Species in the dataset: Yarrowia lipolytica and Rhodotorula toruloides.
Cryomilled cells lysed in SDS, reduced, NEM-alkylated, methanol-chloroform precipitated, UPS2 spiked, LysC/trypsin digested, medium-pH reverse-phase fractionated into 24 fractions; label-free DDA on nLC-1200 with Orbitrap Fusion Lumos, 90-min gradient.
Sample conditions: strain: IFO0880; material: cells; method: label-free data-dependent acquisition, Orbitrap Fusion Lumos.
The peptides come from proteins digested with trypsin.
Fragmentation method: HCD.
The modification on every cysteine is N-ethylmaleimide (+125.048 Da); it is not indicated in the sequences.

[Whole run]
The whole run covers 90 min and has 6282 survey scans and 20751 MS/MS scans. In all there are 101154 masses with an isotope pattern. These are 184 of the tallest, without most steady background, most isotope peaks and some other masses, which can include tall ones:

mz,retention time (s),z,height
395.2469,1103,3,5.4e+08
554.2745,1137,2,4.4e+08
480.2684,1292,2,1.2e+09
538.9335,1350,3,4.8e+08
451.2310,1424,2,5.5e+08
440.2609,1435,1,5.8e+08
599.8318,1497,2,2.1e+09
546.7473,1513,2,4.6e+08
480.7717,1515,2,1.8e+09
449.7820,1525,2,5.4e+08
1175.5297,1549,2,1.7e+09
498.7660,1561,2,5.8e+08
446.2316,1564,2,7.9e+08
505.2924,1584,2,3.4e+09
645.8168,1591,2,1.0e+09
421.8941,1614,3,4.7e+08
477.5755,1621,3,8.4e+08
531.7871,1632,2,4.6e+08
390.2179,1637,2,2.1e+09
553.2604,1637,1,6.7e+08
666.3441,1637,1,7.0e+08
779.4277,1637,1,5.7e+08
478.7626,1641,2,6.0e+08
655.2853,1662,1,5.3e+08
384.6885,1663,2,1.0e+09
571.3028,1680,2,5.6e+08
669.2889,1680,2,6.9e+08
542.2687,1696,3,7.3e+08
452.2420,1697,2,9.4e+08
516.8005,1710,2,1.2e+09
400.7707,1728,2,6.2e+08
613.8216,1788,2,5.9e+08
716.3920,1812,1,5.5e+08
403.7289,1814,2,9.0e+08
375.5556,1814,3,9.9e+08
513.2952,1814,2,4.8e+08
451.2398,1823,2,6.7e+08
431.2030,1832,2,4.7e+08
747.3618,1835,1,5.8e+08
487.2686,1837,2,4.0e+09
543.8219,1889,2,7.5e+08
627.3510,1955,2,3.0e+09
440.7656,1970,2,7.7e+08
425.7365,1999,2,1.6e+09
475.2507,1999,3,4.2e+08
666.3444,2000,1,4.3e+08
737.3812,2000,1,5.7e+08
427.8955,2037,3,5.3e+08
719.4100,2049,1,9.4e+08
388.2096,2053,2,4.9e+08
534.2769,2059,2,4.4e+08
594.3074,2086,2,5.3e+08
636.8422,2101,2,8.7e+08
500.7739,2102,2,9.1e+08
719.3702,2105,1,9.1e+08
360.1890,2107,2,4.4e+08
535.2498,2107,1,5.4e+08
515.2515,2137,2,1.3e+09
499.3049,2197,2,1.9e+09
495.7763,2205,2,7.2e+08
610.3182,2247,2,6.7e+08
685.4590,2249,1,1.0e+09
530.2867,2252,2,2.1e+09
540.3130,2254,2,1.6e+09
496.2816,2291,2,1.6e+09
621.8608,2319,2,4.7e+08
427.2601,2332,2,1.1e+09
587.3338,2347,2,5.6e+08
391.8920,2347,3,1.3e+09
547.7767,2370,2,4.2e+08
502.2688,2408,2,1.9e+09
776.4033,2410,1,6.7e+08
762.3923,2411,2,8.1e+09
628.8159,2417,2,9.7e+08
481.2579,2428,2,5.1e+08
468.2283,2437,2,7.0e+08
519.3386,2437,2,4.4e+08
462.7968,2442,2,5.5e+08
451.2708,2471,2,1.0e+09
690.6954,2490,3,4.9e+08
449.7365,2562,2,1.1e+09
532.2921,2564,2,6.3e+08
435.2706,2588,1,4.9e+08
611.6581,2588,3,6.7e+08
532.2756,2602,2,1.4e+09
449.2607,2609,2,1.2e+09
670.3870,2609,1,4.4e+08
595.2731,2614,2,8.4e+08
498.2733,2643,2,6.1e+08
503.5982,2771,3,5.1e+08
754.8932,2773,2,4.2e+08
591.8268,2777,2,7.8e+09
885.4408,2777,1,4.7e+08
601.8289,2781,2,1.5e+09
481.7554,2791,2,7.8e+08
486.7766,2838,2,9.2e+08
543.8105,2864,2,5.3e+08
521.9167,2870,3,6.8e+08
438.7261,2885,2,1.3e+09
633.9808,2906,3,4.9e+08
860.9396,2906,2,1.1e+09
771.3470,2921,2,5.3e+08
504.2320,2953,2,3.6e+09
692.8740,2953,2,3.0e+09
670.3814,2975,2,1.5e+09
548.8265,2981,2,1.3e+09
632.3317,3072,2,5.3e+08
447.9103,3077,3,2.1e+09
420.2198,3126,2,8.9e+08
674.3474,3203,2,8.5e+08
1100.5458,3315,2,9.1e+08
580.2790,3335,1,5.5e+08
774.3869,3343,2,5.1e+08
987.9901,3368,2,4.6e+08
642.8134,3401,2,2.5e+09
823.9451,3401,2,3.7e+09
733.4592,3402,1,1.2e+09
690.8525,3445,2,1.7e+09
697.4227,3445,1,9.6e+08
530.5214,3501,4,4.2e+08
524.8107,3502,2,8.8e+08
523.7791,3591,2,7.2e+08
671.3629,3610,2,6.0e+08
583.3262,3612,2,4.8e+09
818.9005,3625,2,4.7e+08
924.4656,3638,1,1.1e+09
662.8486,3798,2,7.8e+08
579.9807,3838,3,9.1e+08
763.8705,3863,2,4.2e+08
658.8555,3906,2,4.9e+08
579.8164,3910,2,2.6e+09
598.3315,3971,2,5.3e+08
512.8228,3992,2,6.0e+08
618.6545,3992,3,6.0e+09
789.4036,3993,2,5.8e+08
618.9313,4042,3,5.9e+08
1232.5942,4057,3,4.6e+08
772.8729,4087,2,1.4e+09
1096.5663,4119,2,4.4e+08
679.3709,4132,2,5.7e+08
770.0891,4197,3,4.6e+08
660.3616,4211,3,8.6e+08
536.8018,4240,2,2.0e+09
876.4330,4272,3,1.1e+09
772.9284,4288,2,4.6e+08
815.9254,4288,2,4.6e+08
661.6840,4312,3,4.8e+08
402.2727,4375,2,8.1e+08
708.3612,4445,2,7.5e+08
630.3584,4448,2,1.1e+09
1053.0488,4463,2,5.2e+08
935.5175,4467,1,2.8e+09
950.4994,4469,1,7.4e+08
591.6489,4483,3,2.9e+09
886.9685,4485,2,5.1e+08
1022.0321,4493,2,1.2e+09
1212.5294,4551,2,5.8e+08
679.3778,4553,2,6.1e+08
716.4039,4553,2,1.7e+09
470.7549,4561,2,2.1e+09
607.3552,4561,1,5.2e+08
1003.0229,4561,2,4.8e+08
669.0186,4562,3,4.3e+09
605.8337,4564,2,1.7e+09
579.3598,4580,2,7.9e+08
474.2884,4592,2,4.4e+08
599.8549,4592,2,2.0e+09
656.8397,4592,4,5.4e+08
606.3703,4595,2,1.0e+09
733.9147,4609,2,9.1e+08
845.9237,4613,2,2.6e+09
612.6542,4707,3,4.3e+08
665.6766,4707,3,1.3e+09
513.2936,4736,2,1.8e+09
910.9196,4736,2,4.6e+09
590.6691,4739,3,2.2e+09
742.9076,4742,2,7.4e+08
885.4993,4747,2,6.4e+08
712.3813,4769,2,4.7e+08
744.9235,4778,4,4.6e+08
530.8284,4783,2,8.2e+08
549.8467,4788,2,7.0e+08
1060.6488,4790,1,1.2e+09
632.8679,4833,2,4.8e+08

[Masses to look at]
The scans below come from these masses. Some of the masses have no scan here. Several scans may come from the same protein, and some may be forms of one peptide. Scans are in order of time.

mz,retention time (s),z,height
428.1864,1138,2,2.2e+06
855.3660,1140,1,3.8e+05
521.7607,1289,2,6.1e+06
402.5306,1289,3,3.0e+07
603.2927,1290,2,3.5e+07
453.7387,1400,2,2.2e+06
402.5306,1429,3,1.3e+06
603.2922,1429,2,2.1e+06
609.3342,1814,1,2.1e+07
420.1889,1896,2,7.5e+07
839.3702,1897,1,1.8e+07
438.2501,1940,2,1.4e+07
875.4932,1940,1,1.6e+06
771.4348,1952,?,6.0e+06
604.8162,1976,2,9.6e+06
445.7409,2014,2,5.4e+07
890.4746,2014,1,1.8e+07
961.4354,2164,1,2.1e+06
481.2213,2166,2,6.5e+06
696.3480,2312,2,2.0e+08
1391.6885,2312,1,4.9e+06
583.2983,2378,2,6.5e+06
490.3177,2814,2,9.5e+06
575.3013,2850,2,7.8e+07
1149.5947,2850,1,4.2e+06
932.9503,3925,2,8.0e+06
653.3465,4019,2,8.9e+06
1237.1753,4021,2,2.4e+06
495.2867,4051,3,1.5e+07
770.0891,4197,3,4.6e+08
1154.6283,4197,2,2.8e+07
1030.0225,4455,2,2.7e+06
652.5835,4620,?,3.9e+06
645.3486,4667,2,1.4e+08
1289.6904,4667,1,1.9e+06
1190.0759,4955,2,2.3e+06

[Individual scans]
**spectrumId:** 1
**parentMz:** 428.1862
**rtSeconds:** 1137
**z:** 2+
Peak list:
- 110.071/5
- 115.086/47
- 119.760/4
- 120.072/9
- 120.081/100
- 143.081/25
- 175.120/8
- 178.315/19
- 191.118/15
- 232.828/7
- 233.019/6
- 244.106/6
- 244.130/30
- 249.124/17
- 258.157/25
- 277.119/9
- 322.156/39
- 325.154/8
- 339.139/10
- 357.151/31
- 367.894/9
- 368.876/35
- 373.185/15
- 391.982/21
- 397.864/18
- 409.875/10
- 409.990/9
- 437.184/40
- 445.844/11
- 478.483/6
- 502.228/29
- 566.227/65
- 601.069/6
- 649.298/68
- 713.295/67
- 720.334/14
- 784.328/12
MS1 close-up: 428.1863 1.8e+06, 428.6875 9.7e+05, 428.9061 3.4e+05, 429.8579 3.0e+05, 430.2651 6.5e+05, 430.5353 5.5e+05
Assignment: AAFEDM(ox)R, probability 99%
Protein: Fatty acid synthase subunit alpha (FGENESH: predicted gene_1.360, A0A0K3C4G6)
Fragment ions:
  115.086 a2
  120.081 Imm-F
  143.081 b2
  175.120 y1
  249.124 internal FE-CO
  258.157 y2-CH4SO
  277.119 internal FE
  322.156 y2
  325.154 y5-CH4SO^2
  357.151 y5^2
  373.185 y3-CH4SO
  437.184 y3
  502.228 y4-CH4SO
  566.227 y4
  649.298 y5-CH4SO
  713.295 y5
  720.334 y6-CH4SO
  784.328 y6

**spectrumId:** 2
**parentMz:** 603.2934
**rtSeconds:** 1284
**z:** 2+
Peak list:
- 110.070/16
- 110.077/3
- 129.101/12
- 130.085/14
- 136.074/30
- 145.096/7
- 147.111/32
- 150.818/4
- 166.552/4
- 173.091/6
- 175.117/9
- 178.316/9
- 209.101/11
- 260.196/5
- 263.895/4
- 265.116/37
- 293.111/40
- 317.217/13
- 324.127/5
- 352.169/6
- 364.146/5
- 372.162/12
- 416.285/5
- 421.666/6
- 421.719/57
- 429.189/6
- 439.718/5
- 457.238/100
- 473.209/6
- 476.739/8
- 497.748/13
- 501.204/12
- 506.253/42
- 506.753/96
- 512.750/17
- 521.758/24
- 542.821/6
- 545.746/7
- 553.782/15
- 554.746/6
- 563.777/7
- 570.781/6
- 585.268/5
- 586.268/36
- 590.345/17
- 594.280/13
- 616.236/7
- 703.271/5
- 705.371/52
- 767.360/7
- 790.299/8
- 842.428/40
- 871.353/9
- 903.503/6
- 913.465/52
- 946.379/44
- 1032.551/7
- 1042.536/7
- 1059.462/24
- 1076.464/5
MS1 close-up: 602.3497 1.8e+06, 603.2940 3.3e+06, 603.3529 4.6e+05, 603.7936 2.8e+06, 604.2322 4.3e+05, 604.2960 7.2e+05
Assignment: YEAHDSSVGIK, probability 99%
Protein: Fatty acid synthase subunit alpha (FGENESH: predicted gene_1.360, A0A0K3C4G6)
Fragment ions:
  110.070 Imm-H
  129.101 y1-H2O
  130.085 y1-NH3
  136.074 Imm-Y
  147.111 y1
  209.101 internal AH
  260.196 y2
  265.116 a2
  293.111 b2
  317.217 y3
  324.127 internal AHD
  364.146 b3
  416.285 y4
  421.719 y8^2
  457.238 y9^2
  473.209 a4
  501.204 b4
  512.750 y10-H2O^2
  521.758 y10^2
  590.345 y6
  594.280 prec-H2O^2
  616.236 b5
  703.271 b6
  705.371 y7
  790.299 b7
  842.428 y8
  871.353 b8-H2O
  913.465 y9
  946.379 b9
  1059.462 b10

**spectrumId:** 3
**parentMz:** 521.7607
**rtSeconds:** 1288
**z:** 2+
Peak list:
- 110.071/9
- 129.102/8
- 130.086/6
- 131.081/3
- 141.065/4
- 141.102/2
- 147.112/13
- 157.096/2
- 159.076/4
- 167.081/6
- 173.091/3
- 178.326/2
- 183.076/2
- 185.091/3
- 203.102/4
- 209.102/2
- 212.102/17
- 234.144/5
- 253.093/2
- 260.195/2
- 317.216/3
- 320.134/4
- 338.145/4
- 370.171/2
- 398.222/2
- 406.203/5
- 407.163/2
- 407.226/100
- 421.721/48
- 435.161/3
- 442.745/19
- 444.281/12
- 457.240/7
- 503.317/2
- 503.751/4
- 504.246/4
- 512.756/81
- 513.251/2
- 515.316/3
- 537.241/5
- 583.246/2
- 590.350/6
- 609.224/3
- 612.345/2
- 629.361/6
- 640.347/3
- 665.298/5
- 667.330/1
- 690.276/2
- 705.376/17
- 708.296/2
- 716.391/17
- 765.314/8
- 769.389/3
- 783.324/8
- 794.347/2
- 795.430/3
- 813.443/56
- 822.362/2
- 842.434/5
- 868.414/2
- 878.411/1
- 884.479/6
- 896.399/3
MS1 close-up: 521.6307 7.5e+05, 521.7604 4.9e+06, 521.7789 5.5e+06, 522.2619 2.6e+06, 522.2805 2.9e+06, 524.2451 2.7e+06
Compared with scan 2, the neutral mass is about 163.07 Da lighter. The two peak together, so the shorter may have broken off the longer in the ion source. Recurring here: that scan's y1, y2, y3, y6, y7, y8, y8^2 and y9^2. Moved by the same mass: that scan's b4 to 338.145 (b3 here), b9 to 783.324 (b8 here).
Assignment: EAHDSSVGIK, probability 99%
Protein: Fatty acid synthase subunit alpha (FGENESH: predicted gene_1.360, A0A0K3C4G6)
Fragment ions:
  110.071 Imm-H
  129.102 y1-H2O
  130.086 y1-NH3
  147.112 y1
  157.096 internal VG
  173.091 a2
  183.076 b2-H2O
  209.102 internal AH
  253.093 internal HD
  260.195 y2
  317.216 y3
  320.134 b3-H2O
  338.145 b3
  421.721 y8^2
  435.161 b4-H2O
  457.240 y9^2
  503.317 y5
  512.756 prec-H2O^2
  513.251 prec-NH3^2
  590.350 y6
  609.224 b6-H2O
  705.376 y7
  708.296 b7-H2O
  765.314 b8-H2O
  783.324 b8
  842.434 y8

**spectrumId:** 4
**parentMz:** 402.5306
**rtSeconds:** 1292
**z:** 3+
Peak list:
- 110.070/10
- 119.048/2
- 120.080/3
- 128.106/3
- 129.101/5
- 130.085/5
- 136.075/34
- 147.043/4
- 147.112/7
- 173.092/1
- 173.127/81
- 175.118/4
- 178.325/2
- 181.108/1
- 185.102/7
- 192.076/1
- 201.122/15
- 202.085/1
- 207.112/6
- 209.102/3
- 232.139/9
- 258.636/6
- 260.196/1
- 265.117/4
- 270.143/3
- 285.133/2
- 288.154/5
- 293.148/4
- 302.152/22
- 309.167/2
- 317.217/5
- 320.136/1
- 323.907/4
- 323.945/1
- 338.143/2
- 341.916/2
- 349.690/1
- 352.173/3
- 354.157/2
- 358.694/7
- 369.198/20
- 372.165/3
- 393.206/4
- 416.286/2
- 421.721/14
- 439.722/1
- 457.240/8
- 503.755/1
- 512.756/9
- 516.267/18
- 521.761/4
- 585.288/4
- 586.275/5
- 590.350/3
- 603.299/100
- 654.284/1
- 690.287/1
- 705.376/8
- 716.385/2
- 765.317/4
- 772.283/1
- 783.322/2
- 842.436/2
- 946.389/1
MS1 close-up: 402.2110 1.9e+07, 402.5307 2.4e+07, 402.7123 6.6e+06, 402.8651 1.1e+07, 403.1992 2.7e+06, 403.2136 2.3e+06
Same neutral mass as scan 2, in a different charge state and at about the same time. Shared peaks include that scan's y3, y4, y6, y7, y8, y8^2, y9^2 and y10^2.
Assignment: YEAHDSSVGIK, probability 99%
Protein: Fatty acid synthase subunit alpha (FGENESH: predicted gene_1.360, A0A0K3C4G6)
Fragment ions:
  110.070 Imm-H
  129.101 y1-H2O
  130.085 y1-NH3
  136.075 Imm-Y
  147.112 y1
  260.196 y2
  265.117 a2
  317.217 y3
  320.136 internal EAH-H2O
  338.143 internal EAH
  416.286 y4
  421.721 y8^2
  457.240 y9^2
  512.756 y10-H2O^2
  521.761 y10^2
  590.350 y6
  705.376 y7
  772.283 b7-H2O
  842.436 y8
  946.389 b9

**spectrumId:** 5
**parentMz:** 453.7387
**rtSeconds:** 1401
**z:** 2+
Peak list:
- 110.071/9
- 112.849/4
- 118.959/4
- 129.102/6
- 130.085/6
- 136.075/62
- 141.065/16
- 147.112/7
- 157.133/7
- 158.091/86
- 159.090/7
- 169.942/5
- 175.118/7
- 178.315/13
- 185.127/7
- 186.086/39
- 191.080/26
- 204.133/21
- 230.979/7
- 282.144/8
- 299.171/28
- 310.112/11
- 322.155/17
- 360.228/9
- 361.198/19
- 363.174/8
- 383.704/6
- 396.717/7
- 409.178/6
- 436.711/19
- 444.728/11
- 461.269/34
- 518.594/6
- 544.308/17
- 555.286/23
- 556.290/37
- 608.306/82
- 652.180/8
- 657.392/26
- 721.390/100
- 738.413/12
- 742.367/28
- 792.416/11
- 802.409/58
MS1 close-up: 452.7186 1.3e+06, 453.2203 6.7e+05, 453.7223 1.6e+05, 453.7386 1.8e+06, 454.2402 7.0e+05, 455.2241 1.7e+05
Assignment: NALM(ox)TGVGK, probability 99%
Protein: Fatty acid synthase subunit alpha (FGENESH: predicted gene_1.360, A0A0K3C4G6)
Fragment ions:
  129.102 y1-H2O
  130.085 y1-NH3
  147.112 y1
  157.133 internal AL-CO
  158.091 a2
  185.127 internal AL
  186.086 b2
  204.133 y2
  282.144 b3-NH3
  299.171 b3
  360.228 y4
  361.198 y7^2
  396.717 y8^2
  444.728 prec-H2O^2
  461.269 y5
  544.308 y6-CH4SO
  608.306 y6
  657.392 y7-CH4SO
  721.390 y7
  792.416 y8

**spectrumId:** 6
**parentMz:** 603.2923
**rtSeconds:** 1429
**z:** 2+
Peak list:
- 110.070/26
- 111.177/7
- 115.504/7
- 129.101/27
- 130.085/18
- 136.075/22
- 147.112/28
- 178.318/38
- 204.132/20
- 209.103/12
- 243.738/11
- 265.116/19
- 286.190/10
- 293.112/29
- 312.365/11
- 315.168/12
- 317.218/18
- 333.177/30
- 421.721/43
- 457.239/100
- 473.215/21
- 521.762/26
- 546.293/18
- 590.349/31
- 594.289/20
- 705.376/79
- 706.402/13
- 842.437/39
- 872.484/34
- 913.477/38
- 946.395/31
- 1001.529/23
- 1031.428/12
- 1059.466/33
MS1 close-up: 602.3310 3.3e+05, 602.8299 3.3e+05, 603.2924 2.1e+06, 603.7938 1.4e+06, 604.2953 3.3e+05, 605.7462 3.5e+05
Same neutral mass as scan 4, at another charge, but 2 min later. Shared peaks include that scan's y1, y3, y6, y7, y8, y8^2, y9^2 and y10^2.
Assignment: YEAHDSSVGIK, probability 99%
Protein: Fatty acid synthase subunit alpha (FGENESH: predicted gene_1.360, A0A0K3C4G6)
Fragment ions:
  110.070 Imm-H
  129.101 y1-H2O
  130.085 y1-NH3
  136.075 Imm-Y
  147.112 y1
  209.103 internal AH
  265.116 a2
  293.112 b2
  317.218 y3
  421.721 y8^2
  457.239 y9^2
  521.762 y10^2
  590.349 y6
  594.289 prec-H2O^2
  705.376 y7
  842.437 y8
  913.477 y9
  946.395 b9
  1059.466 b10

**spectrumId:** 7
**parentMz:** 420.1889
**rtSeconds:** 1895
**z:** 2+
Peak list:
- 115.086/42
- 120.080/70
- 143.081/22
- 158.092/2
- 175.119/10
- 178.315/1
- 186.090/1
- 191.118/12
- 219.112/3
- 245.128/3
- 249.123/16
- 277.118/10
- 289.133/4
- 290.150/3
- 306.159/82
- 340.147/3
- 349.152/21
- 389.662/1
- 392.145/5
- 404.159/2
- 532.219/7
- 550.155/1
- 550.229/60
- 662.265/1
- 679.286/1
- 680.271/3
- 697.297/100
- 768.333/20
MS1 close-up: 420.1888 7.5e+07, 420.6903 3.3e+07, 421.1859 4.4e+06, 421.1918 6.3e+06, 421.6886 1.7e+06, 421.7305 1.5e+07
Compared with scan 1, the neutral mass is about 15.99 Da lighter. Shared peaks include scan 1's b2 and y1. Shifted by that mass, divided by the ion's charge: that scan's y2 to 306.159, y4 to 550.229, y5 to 697.297, y5^2 to 349.152, y6 to 768.333.
Assignment: AAFEDMR, probability 99%
Protein: Fatty acid synthase subunit alpha (FGENESH: predicted gene_1.360, A0A0K3C4G6)
Fragment ions:
  115.086 a2
  120.080 Imm-F
  143.081 b2
  158.092 y1-NH3
  175.119 y1
  191.118 internal AF-CO
  219.112 internal AF
  249.123 internal FE-CO
  277.118 internal FE
  289.133 y2-NH3
  290.150 b3
  306.159 y2
  340.147 y5-H2O^2
  349.152 y5^2
  392.145 internal FED
  404.159 y3-NH3
  532.219 y4-H2O
  550.229 y4
  679.286 y5-H2O
  680.271 y5-NH3
  697.297 y5
  768.333 y6

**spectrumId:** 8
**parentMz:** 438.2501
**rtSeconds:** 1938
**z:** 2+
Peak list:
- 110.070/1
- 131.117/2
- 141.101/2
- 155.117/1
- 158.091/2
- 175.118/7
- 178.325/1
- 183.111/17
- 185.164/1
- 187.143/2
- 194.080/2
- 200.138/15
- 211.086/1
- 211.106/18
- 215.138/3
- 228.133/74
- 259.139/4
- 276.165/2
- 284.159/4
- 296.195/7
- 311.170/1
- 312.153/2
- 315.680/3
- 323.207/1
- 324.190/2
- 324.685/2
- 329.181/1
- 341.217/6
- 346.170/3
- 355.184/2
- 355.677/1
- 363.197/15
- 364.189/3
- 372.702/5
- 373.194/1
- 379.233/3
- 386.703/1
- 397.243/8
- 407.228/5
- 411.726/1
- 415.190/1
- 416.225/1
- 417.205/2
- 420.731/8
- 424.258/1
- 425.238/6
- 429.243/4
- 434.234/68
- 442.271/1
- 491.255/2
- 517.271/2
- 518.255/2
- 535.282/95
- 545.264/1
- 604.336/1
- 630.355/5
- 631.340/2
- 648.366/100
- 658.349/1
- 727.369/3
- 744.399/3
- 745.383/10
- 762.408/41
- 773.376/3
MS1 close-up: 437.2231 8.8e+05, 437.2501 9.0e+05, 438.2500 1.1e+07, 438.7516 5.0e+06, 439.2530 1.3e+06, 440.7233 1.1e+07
Assignment: LNLTASTR, probability 99%
Protein: Fatty acid synthase subunit alpha (FGENESH: predicted gene_1.360, A0A0K3C4G6)
Fragment ions:
  158.091 y1-NH3
  175.118 y1
  187.143 internal LT-CO
  200.138 a2
  211.106 b2-NH3
  215.138 internal LT
  228.133 b2
  259.139 y2-NH3
  276.165 y2
  311.170 internal NLT-H2O
  315.680 y6-H2O^2
  323.207 b3-H2O
  324.190 b3-NH3
  324.685 y6^2
  329.181 internal NLT
  341.217 b3
  346.170 y3-NH3
  363.197 y3
  372.702 y7-H2O^2
  373.194 y7-NH3^2
  416.225 y4-H2O
  417.205 y4-NH3
  424.258 b4-H2O
  425.238 b4-NH3
  429.243 prec-H2O^2
  434.234 y4
  517.271 y5-H2O
  518.255 y5-NH3
  535.282 y5
  630.355 y6-H2O
  631.340 y6-NH3
  648.366 y6
  744.399 y7-H2O
  745.383 y7-NH3
  762.408 y7

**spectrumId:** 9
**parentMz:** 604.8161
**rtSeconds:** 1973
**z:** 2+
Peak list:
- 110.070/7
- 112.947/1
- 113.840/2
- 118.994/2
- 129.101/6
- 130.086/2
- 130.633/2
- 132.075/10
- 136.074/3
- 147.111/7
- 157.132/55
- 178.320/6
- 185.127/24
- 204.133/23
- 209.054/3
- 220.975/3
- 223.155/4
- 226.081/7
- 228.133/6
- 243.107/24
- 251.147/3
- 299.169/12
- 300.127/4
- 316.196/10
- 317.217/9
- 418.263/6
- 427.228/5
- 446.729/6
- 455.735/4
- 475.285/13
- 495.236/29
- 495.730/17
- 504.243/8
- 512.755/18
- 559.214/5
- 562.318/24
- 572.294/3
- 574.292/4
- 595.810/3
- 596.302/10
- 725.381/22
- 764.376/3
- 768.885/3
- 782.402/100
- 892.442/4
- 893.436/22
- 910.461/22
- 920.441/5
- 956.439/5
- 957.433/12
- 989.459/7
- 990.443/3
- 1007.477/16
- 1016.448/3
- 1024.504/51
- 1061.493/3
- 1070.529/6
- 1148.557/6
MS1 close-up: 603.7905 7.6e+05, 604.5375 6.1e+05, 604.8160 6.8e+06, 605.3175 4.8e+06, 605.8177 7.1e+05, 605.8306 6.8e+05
Assignment: ALNQGYSGTLGK, probability 99%
Protein: Fatty acid synthase subunit alpha (FGENESH: predicted gene_1.360, A0A0K3C4G6)
Fragment ions:
  129.101 y1-H2O
  130.086 y1-NH3
  136.074 Imm-Y
  147.111 y1
  157.132 a2
  185.127 b2
  204.133 y2
  228.133 internal LN
  243.107 internal NQ
  299.169 b3
  300.127 internal NQG
  317.217 y3
  418.263 y4
  427.228 b4
  446.729 y9-H2O^2
  455.735 y9^2
  475.285 y5
  504.243 y10-NH3^2
  512.755 y10^2
  562.318 y6
  595.810 prec-H2O^2
  596.302 prec-NH3^2
  725.381 y7
  782.402 y8
  892.442 y9-H2O
  893.436 y9-NH3
  910.461 y9
  1007.477 y10-NH3
  1024.504 y10

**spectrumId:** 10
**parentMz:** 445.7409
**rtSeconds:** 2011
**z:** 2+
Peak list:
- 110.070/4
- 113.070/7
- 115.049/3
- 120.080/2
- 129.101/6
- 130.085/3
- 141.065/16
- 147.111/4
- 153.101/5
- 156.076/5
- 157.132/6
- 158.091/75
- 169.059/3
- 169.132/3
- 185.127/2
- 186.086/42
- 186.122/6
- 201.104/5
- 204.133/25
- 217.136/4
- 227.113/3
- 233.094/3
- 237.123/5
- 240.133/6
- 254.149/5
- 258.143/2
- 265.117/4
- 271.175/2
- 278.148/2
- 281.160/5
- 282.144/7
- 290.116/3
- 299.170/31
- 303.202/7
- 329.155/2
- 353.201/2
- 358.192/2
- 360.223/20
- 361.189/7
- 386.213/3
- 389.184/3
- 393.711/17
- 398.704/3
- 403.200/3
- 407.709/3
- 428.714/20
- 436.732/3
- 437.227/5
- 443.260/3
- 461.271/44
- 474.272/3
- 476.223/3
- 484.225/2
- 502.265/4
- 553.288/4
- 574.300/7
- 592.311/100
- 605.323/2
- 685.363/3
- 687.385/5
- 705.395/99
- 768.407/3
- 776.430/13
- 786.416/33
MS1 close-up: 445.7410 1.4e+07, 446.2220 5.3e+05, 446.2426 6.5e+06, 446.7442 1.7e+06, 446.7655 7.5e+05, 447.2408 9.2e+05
Relative to scan 5, this peptide measures about 16.00 Da lighter. The peaks in common include that scan's b2, b3, y1, y2, y4 and y5. Shifted by that mass, divided by the ion's charge: scan 5's y6 to 592.311, y7 to 705.395, y7^2 to 353.201, y8 to 776.430.
Assignment: NALMTGVGK, probability 99%
Protein: Fatty acid synthase subunit alpha (FGENESH: predicted gene_1.360, A0A0K3C4G6)
Fragment ions:
  129.101 y1-H2O
  130.085 y1-NH3
  147.111 y1
  157.132 internal AL-CO
  158.091 a2
  169.059 b2-NH3
  185.127 internal AL
  186.086 b2
  186.122 y2-H2O
  204.133 y2
  233.094 internal MT
  240.133 internal TGV-H2O
  258.143 internal TGV
  271.175 a3
  281.160 b3-H2O
  282.144 b3-NH3
  290.116 internal MTG
  299.170 b3
  303.202 y3
  353.201 y7^2
  360.223 y4
  389.184 internal MTGV
  403.200 internal LMTG
  436.732 prec-H2O^2
  437.227 prec-NH3^2
  443.260 y5-H2O
  461.271 y5
  574.300 y6-H2O
  592.311 y6
  687.385 y7-H2O
  705.395 y7
  776.430 y8

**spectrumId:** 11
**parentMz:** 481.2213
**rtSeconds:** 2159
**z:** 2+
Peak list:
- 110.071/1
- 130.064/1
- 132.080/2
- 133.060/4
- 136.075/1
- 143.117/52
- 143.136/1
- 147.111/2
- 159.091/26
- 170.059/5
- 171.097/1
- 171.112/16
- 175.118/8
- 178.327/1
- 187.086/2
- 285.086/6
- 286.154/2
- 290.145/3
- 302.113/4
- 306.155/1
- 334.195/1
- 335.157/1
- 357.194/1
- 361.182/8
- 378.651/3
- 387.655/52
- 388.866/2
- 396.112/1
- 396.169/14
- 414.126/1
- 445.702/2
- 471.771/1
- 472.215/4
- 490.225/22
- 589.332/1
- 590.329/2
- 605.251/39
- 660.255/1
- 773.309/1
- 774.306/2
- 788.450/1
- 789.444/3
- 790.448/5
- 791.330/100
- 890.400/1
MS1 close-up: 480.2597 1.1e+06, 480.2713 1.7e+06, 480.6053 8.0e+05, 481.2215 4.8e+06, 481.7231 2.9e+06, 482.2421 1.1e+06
Assignment: AVWDEADR, probability 99%
Protein: Fatty acid synthase subunit alpha (FGENESH: predicted gene_1.360, A0A0K3C4G6)
Fragment ions:
  143.117 a2
  159.091 Imm-W
  171.112 b2
  175.118 y1
  286.154 internal VW
  290.145 y2
  302.113 internal WD
  357.194 b3
  361.182 y3
  387.655 y6-NH3^2
  396.169 y6^2
  445.702 y7^2
  472.215 b4
  490.225 y4
  605.251 y5
  774.306 y6-NH3
  791.330 y6
  890.400 y7

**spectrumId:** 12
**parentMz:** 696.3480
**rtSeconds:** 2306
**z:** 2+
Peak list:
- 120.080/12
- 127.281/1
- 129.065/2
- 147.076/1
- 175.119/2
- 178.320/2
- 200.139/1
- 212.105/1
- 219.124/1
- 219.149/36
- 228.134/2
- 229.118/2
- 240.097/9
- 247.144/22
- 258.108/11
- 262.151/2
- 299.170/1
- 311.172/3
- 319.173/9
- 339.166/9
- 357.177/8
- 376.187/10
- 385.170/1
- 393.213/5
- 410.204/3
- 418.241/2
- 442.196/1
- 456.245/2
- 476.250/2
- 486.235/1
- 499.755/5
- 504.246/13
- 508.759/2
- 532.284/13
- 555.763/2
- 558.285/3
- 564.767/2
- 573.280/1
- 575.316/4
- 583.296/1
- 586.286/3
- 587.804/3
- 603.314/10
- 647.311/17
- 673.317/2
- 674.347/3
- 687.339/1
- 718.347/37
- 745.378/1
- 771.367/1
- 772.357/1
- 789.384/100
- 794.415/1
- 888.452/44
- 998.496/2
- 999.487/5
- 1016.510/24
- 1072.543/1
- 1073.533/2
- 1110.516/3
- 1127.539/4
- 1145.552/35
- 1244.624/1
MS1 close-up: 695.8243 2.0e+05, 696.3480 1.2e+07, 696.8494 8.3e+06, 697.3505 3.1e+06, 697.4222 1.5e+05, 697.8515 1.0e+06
Assignment: FVEQVAADNVGSR, probability 99%
Protein: Fatty acid synthase subunit alpha (FGENESH: predicted gene_1.360, A0A0K3C4G6)
Fragment ions:
  120.080 Imm-F
  175.119 y1
  200.139 internal QV-CO
  219.149 a2
  228.134 internal QV
  229.118 internal VE
  240.097 internal EQ-H2O
  247.144 b2
  258.108 internal EQ
  262.151 y2
  299.170 internal QVA
  319.173 y3
  339.166 internal VEQ-H2O
  357.177 internal VEQ
  376.187 b3
  418.241 y4
  456.245 internal VEQV
  476.250 a4
  486.235 b4-H2O
  499.755 y10-H2O^2
  504.246 b4
  508.759 y10^2
  532.284 y5
  564.767 y11-NH3^2
  573.280 y11^2
  575.316 a5
  586.286 b5-NH3
  603.314 b5
  647.311 y6
  674.347 b6
  687.339 prec-H2O^2
  718.347 y7
  771.367 y8-H2O
  772.357 y8-NH3
  789.384 y8
  888.452 y9
  998.496 y10-H2O
  999.487 y10-NH3
  1016.510 y10
  1073.533 b10
  1127.539 y11-H2O
  1145.552 y11
  1244.624 y12

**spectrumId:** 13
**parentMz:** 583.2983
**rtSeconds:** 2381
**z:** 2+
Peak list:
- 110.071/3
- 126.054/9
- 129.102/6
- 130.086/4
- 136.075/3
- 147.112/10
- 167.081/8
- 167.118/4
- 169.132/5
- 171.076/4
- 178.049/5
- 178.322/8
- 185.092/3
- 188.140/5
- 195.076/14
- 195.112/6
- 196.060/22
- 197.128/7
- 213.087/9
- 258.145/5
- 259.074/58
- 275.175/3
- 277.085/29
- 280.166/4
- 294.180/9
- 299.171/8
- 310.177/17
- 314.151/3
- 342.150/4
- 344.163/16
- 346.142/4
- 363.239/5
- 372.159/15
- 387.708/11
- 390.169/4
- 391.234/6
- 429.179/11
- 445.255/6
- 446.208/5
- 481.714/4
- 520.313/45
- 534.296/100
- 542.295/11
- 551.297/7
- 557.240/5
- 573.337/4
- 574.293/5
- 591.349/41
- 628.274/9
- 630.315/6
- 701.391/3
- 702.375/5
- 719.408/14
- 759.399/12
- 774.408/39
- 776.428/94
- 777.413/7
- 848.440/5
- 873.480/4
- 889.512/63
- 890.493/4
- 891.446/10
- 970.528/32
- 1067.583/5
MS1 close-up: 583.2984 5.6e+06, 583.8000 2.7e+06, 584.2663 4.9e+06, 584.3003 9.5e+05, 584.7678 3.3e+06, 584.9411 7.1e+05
Assignment: EM(ox)IGQAPLYK, probability 99%
Protein: Fatty acid synthase subunit alpha (FGENESH: predicted gene_1.360, A0A0K3C4G6)
Fragment ions:
  129.102 y1-H2O
  130.086 y1-NH3
  136.075 Imm-Y
  147.112 y1
  213.087 b2-CH4SO
  259.074 b2-H2O
  277.085 b2
  299.171 internal IGQ
  310.177 y2
  372.159 b3-H2O
  390.169 b3
  429.179 b4-H2O
  445.255 y8^2
  446.208 internal M(ox)IGQ
  520.313 y4
  551.297 prec-CH4SO^2
  557.240 b5-H2O
  574.293 prec-H2O^2
  591.349 y5
  628.274 b6-H2O
  702.375 y6-NH3
  719.408 y6
  759.399 y7-NH3
  776.428 y7
  889.512 y8

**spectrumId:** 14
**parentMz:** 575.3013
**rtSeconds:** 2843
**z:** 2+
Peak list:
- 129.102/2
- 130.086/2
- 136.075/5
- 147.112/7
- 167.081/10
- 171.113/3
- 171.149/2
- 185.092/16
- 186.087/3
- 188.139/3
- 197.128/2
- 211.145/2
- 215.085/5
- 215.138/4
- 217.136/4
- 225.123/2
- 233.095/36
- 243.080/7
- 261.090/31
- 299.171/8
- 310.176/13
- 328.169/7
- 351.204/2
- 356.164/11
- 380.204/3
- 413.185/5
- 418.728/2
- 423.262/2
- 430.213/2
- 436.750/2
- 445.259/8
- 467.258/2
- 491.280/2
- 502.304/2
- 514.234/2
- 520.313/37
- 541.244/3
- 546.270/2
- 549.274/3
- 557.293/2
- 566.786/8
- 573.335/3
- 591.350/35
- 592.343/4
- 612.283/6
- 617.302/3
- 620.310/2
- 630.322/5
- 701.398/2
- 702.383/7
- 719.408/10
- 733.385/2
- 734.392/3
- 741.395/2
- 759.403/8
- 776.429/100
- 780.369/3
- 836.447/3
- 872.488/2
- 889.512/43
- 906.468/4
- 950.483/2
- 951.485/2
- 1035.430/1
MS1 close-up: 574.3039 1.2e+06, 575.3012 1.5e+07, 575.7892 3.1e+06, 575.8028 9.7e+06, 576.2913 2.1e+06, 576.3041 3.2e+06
Relative to scan 13, the neutral mass is about 15.99 Da lighter. Recurring here: that scan's y1, y2, y4, y5, y6, y7, y8 and y8^2. Shifted by that mass: scan 13's b2 to 261.090.
Assignment: EMIGQAPLYK, probability 99%
Protein: Fatty acid synthase subunit alpha (FGENESH: predicted gene_1.360, A0A0K3C4G6)
Fragment ions:
  129.102 y1-H2O
  130.086 y1-NH3
  136.075 Imm-Y
  147.112 y1
  171.113 internal IG
  186.087 internal GQ
  211.145 internal PL
  233.095 a2
  243.080 b2-H2O
  261.090 b2
  299.171 internal IGQ
  310.176 y2
  356.164 b3-H2O
  380.204 y7-NH3^2
  413.185 b4-H2O
  423.262 y3
  430.213 internal MIGQ
  436.750 y8-NH3^2
  445.259 y8^2
  502.304 y4-H2O
  520.313 y4
  541.244 b5-H2O
  566.786 prec-NH3^2
  591.350 y5
  612.283 b6-H2O
  702.383 y6-NH3
  719.408 y6
  759.403 y7-NH3
  776.429 y7
  872.488 y8-NH3
  889.512 y8

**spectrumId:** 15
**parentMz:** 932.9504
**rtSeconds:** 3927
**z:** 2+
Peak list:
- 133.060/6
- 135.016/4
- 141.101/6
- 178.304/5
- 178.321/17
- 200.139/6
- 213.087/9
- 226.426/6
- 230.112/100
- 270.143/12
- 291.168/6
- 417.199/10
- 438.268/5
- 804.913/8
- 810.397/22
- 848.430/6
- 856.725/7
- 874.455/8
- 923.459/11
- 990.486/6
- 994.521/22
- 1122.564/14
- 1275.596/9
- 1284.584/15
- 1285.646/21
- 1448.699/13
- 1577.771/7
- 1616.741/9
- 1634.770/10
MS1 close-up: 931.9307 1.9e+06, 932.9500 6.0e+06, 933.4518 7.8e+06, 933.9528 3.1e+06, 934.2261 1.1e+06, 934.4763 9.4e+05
Assignment: STVEYYQAIYQEVGSK, probability 90%
Protein: Fatty acid synthase subunit alpha (FGENESH: predicted gene_1.360, A0A0K3C4G6)
Fragment ions:
  270.143 b3-H2O
  291.168 y3
  417.199 b4
  810.397 y7
  994.521 y9
  1122.564 y10
  1285.646 y11
  1448.699 y12
  1577.771 y13

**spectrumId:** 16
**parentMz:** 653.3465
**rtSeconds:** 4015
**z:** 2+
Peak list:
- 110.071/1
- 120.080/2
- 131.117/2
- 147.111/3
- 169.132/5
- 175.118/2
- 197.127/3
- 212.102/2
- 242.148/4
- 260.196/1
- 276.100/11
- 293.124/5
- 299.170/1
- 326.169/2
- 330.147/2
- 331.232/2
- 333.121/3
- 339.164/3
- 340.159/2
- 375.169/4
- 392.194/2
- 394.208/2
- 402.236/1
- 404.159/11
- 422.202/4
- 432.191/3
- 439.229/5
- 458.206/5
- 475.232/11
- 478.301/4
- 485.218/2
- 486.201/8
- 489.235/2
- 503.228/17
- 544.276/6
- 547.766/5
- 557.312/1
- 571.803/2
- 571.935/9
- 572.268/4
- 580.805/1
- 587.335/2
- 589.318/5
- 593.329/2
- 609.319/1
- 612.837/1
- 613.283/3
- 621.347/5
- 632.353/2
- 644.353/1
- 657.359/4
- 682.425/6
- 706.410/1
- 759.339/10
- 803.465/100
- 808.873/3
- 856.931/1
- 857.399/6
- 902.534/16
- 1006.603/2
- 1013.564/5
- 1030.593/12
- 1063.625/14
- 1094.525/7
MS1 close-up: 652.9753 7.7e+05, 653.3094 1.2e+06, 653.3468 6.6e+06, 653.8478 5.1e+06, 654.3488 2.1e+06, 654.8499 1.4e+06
Assignment: AGM(ox)QVPLDFAIK, probability 99%
Protein: Fatty acid synthase subunit alpha (FGENESH: predicted gene_1.360, A0A0K3C4G6)
Fragment ions:
  120.080 Imm-F
  147.111 y1
  169.132 internal VP-CO
  197.127 internal VP
  212.102 b3-CH4SO
  260.196 y2
  276.100 b3
  326.169 internal PLD
  331.232 y3
  333.121 internal GM(ox)Q
  340.159 b4-CH4SO
  375.169 internal M(ox)QV
  402.236 y7^2
  404.159 b4
  432.191 internal GM(ox)QV
  439.229 b5-CH4SO
  475.232 a5
  478.301 y4
  485.218 b5-H2O
  486.201 b5-NH3
  503.228 b5
  544.276 internal PLDFA
  580.805 y10-NH3^2
  589.318 y10^2
  593.329 y5
  609.319 y11-NH3^2
  621.347 prec-CH4SO^2
  657.359 internal PLDFAI
  706.410 y6
  803.465 y7
  902.534 y8
  1013.564 y9-NH3
  1030.593 y9

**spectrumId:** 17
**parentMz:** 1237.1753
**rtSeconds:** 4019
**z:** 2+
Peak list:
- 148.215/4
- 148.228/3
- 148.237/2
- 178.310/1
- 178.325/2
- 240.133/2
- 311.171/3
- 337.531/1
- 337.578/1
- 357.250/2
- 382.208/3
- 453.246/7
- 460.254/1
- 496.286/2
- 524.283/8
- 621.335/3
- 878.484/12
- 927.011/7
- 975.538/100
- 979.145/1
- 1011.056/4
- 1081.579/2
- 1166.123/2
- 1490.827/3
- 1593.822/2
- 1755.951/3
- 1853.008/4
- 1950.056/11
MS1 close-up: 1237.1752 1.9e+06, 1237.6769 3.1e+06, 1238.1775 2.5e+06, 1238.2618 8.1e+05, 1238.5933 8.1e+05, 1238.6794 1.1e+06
Assignment: AAPAAAAPPPPAPVAAAPAAAVADEPLK, probability 90%
Protein: Fatty acid synthase subunit alpha (FGENESH: predicted gene_1.360, A0A0K3C4G6)
Fragment ions:
  240.133 b3
  311.171 b4
  357.250 y3
  382.208 b5
  453.246 b6
  460.254 internal PPPPA
  496.286 a7
  524.283 b7
  621.335 b8
  878.484 y19^2
  927.011 y20^2
  975.538 y21^2
  1011.056 y22^2
  1081.579 y11
  1166.123 y26^2
  1490.827 y16
  1755.951 y19
  1853.008 y20
  1950.056 y21

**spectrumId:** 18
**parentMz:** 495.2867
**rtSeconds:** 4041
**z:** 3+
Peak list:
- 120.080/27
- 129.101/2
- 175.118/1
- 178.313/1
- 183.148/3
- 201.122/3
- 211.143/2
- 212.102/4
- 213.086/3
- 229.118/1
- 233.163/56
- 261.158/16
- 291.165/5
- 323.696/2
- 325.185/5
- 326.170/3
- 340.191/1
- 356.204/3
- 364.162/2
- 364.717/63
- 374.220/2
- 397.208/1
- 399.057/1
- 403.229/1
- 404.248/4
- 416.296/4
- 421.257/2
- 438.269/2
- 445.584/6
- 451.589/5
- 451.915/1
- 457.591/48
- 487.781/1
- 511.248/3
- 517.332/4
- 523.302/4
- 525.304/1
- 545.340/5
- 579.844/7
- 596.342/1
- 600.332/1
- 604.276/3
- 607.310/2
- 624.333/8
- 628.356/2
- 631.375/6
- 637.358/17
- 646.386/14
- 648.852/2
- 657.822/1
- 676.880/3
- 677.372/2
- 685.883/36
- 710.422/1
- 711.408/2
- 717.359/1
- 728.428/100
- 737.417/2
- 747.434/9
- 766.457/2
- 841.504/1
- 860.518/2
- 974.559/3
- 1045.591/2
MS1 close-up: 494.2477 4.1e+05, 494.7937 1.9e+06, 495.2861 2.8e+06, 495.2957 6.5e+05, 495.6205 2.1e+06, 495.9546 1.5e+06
Assignment: LPDLANLTTEIRK, probability 99%
Protein: Fatty acid synthase subunit alpha (FGENESH: predicted gene_1.360, A0A0K3C4G6)
Fragment ions:
  129.101 y1-H2O
  183.148 a2
  211.143 b2
  323.696 y5^2
  326.170 b3
  374.220 y6^2
  397.208 internal PDLA
  416.296 y3
  457.591 y12^3
  487.781 y8^2
  511.248 internal PDLAN
  523.302 y9^2
  545.340 y4
  579.844 y10^2
  596.342 a6
  607.310 b6-NH3
  624.333 b6
  628.356 y11-H2O^2
  637.358 y11^2
  646.386 y5
  676.880 y12-H2O^2
  677.372 y12-NH3^2
  685.883 y12^2
  737.417 b7
  747.434 y6
  860.518 y7
  974.559 y8
  1045.591 y9

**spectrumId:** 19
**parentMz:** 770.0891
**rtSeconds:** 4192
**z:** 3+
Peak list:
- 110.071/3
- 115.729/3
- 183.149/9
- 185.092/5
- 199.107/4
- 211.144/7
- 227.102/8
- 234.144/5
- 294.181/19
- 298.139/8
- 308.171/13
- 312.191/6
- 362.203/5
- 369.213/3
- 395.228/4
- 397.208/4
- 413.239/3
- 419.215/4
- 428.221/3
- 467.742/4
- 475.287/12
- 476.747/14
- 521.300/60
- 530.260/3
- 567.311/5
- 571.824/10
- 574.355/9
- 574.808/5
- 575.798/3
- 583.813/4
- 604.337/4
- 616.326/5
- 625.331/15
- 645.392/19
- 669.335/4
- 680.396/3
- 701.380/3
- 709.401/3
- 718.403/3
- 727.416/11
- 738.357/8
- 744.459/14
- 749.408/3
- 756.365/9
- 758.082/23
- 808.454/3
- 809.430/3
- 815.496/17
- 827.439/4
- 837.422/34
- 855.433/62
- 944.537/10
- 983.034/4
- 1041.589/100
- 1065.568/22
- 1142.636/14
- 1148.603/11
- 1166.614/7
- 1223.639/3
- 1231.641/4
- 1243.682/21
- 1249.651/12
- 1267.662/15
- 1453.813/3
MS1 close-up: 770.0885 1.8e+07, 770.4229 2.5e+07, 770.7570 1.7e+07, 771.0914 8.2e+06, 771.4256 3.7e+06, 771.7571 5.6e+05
Assignment: VAHPTYSVPITTPEAVAVLQSK, probability 99%
Protein: Fatty acid synthase subunit alpha (FGENESH: predicted gene_1.360, A0A0K3C4G6)
Fragment ions:
  110.071 Imm-H
  183.149 internal PI-CO
  199.107 internal PT
  211.144 internal PI
  227.102 internal PE
  234.144 y2
  294.181 internal PIT-H2O
  298.139 internal PEA
  308.171 b3
  312.191 internal PIT
  362.203 y3
  397.208 internal PEAV
  413.239 internal PITT
  419.215 b8-H2O^2
  428.221 b8^2
  467.742 b9-H2O^2
  475.287 y4
  476.747 b9^2
  521.300 y10^2
  567.311 internal PEAVAV
  571.824 y11^2
  574.355 y5
  574.808 b11-H2O^2
  583.813 b11^2
  625.331 b12-H2O^2
  645.392 y6
  669.335 b6
  718.403 y14-H2O^2
  727.416 y14^2
  738.357 b7-H2O
  744.459 y7
  756.365 b7
  815.496 y8
  827.439 a8
  837.422 b8-H2O
  855.433 b8
  944.537 y9
  1041.589 y10
  1065.568 b10
  1142.636 y11
  1148.603 b11-H2O
  1166.614 b11
  1243.682 y12
  1249.651 b12-H2O
  1267.662 b12
  1453.813 y14

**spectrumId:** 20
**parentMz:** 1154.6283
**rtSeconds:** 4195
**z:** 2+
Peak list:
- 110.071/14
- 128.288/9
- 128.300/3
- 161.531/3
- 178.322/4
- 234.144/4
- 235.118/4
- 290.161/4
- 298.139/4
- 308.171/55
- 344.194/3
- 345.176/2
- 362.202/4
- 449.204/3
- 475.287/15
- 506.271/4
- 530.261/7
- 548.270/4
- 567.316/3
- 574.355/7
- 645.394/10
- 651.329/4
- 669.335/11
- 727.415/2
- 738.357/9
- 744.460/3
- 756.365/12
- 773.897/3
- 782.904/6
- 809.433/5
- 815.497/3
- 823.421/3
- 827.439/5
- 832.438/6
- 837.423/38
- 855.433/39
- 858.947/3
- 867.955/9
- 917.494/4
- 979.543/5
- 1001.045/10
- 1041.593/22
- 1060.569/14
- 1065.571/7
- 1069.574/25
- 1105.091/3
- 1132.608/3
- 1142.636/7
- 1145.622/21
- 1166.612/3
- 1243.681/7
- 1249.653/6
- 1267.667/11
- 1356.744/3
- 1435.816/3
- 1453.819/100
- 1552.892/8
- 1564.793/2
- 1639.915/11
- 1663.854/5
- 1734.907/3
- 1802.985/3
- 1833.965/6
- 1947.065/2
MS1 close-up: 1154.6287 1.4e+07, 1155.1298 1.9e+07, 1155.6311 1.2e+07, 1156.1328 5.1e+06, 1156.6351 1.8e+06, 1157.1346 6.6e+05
Same neutral mass as scan 19, at another charge and at about the same time. The peaks in common include scan 19's y6, y7, y8, y10, y11, y12, y14 and y14^2.
Assignment: VAHPTYSVPITTPEAVAVLQSK, probability 99%
Protein: Fatty acid synthase subunit alpha (FGENESH: predicted gene_1.360, A0A0K3C4G6)
Fragment ions:
  110.071 Imm-H
  234.144 y2
  235.118 internal HP
  290.161 b3-H2O
  298.139 internal PEA
  308.171 b3
  344.194 y3-H2O
  345.176 y3-NH3
  362.202 y3
  449.204 internal PTYS
  475.287 y4
  506.271 b5
  548.270 internal PTYSV
  567.316 internal PEAVAV
  574.355 y5
  645.394 y6
  651.329 b6-H2O
  669.335 b6
  727.415 y14^2
  738.357 b7-H2O
  744.460 y7
  756.365 b7
  773.897 b15-H2O^2
  782.904 b15^2
  815.497 y8
  827.439 a8
  832.438 b16^2
  837.423 b8-H2O
  855.433 b8
  858.947 b17-H2O^2
  867.955 b17^2
  917.494 b18^2
  1001.045 y19^2
  1041.593 y10
  1060.569 y20-H2O^2
  1065.571 b10
  1069.574 y20^2
  1105.091 y21^2
  1142.636 y11
  1145.622 prec-H2O^2
  1166.612 b11
  1243.681 y12
  1249.653 b12-H2O
  1267.667 b12
  1435.816 y14-H2O
  1453.819 y14
  1552.892 y15
  1564.793 b15
  1639.915 y16
  1663.854 b16
  1734.907 b17
  1802.985 y17
  1833.965 b18
  1947.065 b19

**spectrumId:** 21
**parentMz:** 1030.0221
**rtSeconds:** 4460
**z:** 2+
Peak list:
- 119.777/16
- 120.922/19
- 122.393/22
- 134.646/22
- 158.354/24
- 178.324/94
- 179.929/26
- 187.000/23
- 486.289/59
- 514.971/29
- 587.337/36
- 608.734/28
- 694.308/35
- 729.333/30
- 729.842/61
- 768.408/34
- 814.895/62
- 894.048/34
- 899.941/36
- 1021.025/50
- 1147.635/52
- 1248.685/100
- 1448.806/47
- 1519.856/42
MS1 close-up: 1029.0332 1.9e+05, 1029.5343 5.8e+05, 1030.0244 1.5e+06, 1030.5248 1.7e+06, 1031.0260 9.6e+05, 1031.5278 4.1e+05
Assignment: SSYAMATVTGGAYVITPELK, probability 90%
Protein: Fatty acid synthase subunit alpha (FGENESH: predicted gene_1.360, A0A0K3C4G6)
Fragment ions:
  486.289 y4
  587.337 y5
  1021.025 prec-H2O^2
  1147.635 y11
  1248.685 y12
  1448.806 y14
  1519.856 y15

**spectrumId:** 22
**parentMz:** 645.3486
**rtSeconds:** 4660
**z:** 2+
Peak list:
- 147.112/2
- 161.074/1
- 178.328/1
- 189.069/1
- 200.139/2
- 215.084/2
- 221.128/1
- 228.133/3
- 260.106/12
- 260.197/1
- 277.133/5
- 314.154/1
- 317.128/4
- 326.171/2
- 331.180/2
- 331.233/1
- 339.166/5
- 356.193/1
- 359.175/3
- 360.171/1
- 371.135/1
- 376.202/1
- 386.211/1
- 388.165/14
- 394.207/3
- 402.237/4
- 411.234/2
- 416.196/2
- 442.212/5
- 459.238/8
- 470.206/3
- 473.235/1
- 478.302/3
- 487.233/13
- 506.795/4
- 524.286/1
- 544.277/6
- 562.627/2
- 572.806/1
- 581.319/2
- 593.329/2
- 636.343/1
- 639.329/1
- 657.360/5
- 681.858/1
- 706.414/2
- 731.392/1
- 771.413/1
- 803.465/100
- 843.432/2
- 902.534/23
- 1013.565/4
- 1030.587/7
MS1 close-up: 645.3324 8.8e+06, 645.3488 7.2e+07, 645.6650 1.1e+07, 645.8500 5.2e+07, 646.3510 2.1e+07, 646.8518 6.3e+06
Relative to scan 16, the neutral mass is about 16.00 Da lighter. Shared peaks include that scan's y3, y4, y5, y6, y7, y7^2, y8 and y9. Moved by the same mass, divided by the ion's charge: scan 16's b3 to 260.106, b4 to 388.165, b5 to 487.233, y10^2 to 581.319.
Assignment: AGMQVPLDFAIK, probability 99%
Protein: Fatty acid synthase subunit alpha (FGENESH: predicted gene_1.360, A0A0K3C4G6)
Fragment ions:
  147.112 y1
  161.074 internal GM-CO
  189.069 internal GM
  200.139 internal QV-CO
  228.133 internal QV
  260.106 b3
  260.197 y2
  317.128 internal GMQ
  326.171 internal PLD
  331.233 y3
  359.175 internal MQV
  360.171 a4
  371.135 b4-NH3
  388.165 b4
  402.237 y7^2
  416.196 internal GMQV
  459.238 a5
  470.206 b5-NH3
  478.302 y4
  487.233 b5
  506.795 y9-H2O^2
  544.277 internal PLDFA
  572.806 y10-NH3^2
  581.319 y10^2
  593.329 y5
  636.343 prec-H2O^2
  657.360 internal PLDFAI
  706.414 y6
  803.465 y7
  902.534 y8
  1013.565 y9-NH3
  1030.587 y9

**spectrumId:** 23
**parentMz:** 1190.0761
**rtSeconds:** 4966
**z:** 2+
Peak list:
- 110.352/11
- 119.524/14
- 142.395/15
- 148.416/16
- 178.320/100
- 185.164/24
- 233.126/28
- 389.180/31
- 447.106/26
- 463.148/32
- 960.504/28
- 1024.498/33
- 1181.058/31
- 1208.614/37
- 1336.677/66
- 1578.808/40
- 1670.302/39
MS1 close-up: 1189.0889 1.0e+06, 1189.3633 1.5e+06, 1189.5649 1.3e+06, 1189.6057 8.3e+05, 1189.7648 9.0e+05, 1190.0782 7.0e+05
Assignment: GEEM(ox)PLQELGAALNQGYSGTLGK, probability 60%
Protein: Fatty acid synthase subunit alpha (FGENESH: predicted gene_1.360, A0A0K3C4G6), if the peptide is right
Fragment ions:
  463.148 b4
  1024.498 y10
  1181.058 prec-H2O^2
  1208.614 y12
  1336.677 y14
  1578.808 y16

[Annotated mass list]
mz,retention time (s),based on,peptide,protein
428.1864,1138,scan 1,AAFEDM(ox)R,Fatty acid synthase subunit alpha (A0A0K3C4G6)
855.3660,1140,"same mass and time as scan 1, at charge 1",AAFEDM(ox)R,Fatty acid synthase subunit alpha (A0A0K3C4G6)
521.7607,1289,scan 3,EAHDSSVGIK,Fatty acid synthase subunit alpha (A0A0K3C4G6)
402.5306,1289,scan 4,YEAHDSSVGIK,Fatty acid synthase subunit alpha (A0A0K3C4G6)
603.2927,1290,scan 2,YEAHDSSVGIK,Fatty acid synthase subunit alpha (A0A0K3C4G6)
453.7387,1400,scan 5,NALM(ox)TGVGK,Fatty acid synthase subunit alpha (A0A0K3C4G6)
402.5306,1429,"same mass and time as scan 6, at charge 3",YEAHDSSVGIK,Fatty acid synthase subunit alpha (A0A0K3C4G6)
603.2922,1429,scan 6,YEAHDSSVGIK,Fatty acid synthase subunit alpha (A0A0K3C4G6)
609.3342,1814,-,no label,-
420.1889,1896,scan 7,AAFEDMR,Fatty acid synthase subunit alpha (A0A0K3C4G6)
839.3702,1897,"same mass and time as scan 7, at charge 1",AAFEDMR,Fatty acid synthase subunit alpha (A0A0K3C4G6)
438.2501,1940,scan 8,LNLTASTR,Fatty acid synthase subunit alpha (A0A0K3C4G6)
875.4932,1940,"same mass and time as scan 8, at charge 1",LNLTASTR,Fatty acid synthase subunit alpha (A0A0K3C4G6)
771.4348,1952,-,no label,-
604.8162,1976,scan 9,ALNQGYSGTLGK,Fatty acid synthase subunit alpha (A0A0K3C4G6)
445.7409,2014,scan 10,NALMTGVGK,Fatty acid synthase subunit alpha (A0A0K3C4G6)
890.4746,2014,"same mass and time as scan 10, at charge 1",NALMTGVGK,Fatty acid synthase subunit alpha (A0A0K3C4G6)
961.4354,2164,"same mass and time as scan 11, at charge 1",AVWDEADR,Fatty acid synthase subunit alpha (A0A0K3C4G6)
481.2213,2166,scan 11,AVWDEADR,Fatty acid synthase subunit alpha (A0A0K3C4G6)
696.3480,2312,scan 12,FVEQVAADNVGSR,Fatty acid synthase subunit alpha (A0A0K3C4G6)
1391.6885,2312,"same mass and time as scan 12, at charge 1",FVEQVAADNVGSR,Fatty acid synthase subunit alpha (A0A0K3C4G6)
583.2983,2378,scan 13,EM(ox)IGQAPLYK,Fatty acid synthase subunit alpha (A0A0K3C4G6)
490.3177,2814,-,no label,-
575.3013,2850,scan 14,EMIGQAPLYK,Fatty acid synthase subunit alpha (A0A0K3C4G6)
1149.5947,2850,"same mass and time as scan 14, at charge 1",EMIGQAPLYK,Fatty acid synthase subunit alpha (A0A0K3C4G6)
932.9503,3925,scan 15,STVEYYQAIYQEVGSK,Fatty acid synthase subunit alpha (A0A0K3C4G6)
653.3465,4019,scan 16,AGM(ox)QVPLDFAIK,Fatty acid synthase subunit alpha (A0A0K3C4G6)
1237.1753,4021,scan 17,AAPAAAAPPPPAPVAAAPAAAVADEPLK,Fatty acid synthase subunit alpha (A0A0K3C4G6)
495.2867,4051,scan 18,LPDLANLTTEIRK,Fatty acid synthase subunit alpha (A0A0K3C4G6)
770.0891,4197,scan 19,VAHPTYSVPITTPEAVAVLQSK,Fatty acid synthase subunit alpha (A0A0K3C4G6)
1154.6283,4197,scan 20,VAHPTYSVPITTPEAVAVLQSK,Fatty acid synthase subunit alpha (A0A0K3C4G6)
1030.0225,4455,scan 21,SSYAMATVTGGAYVITPELK,Fatty acid synthase subunit alpha (A0A0K3C4G6)
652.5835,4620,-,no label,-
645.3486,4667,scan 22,AGMQVPLDFAIK,Fatty acid synthase subunit alpha (A0A0K3C4G6)
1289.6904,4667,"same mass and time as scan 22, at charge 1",AGMQVPLDFAIK,Fatty acid synthase subunit alpha (A0A0K3C4G6)
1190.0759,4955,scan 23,GEEM(ox)PLQELGAALNQGYSGTLGK (uncertain),"Fatty acid synthase subunit alpha (A0A0K3C4G6), if the peptide is right"

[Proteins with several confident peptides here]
- Scans 1, 2, 3, 4, 5, 6, 7, 8, 9, 10, 11, 12, 13, 14, 15, 16, 17, 18, 19, 20, 21 and 22: 15 peptides of Fatty acid synthase subunit alpha (FGENESH: predicted gene_1.360, A0A0K3C4G6). These scans cover residues 124-135, 247-268, 300-319, 422-434, 521-528, 620-626, 951-961, 1001-1028, 1285-1296, 1552-1561, 1732-1740, 1768-1783, 1986-1998 and 2000-2007 of its 2928 residues. Scan 23 may belong here too.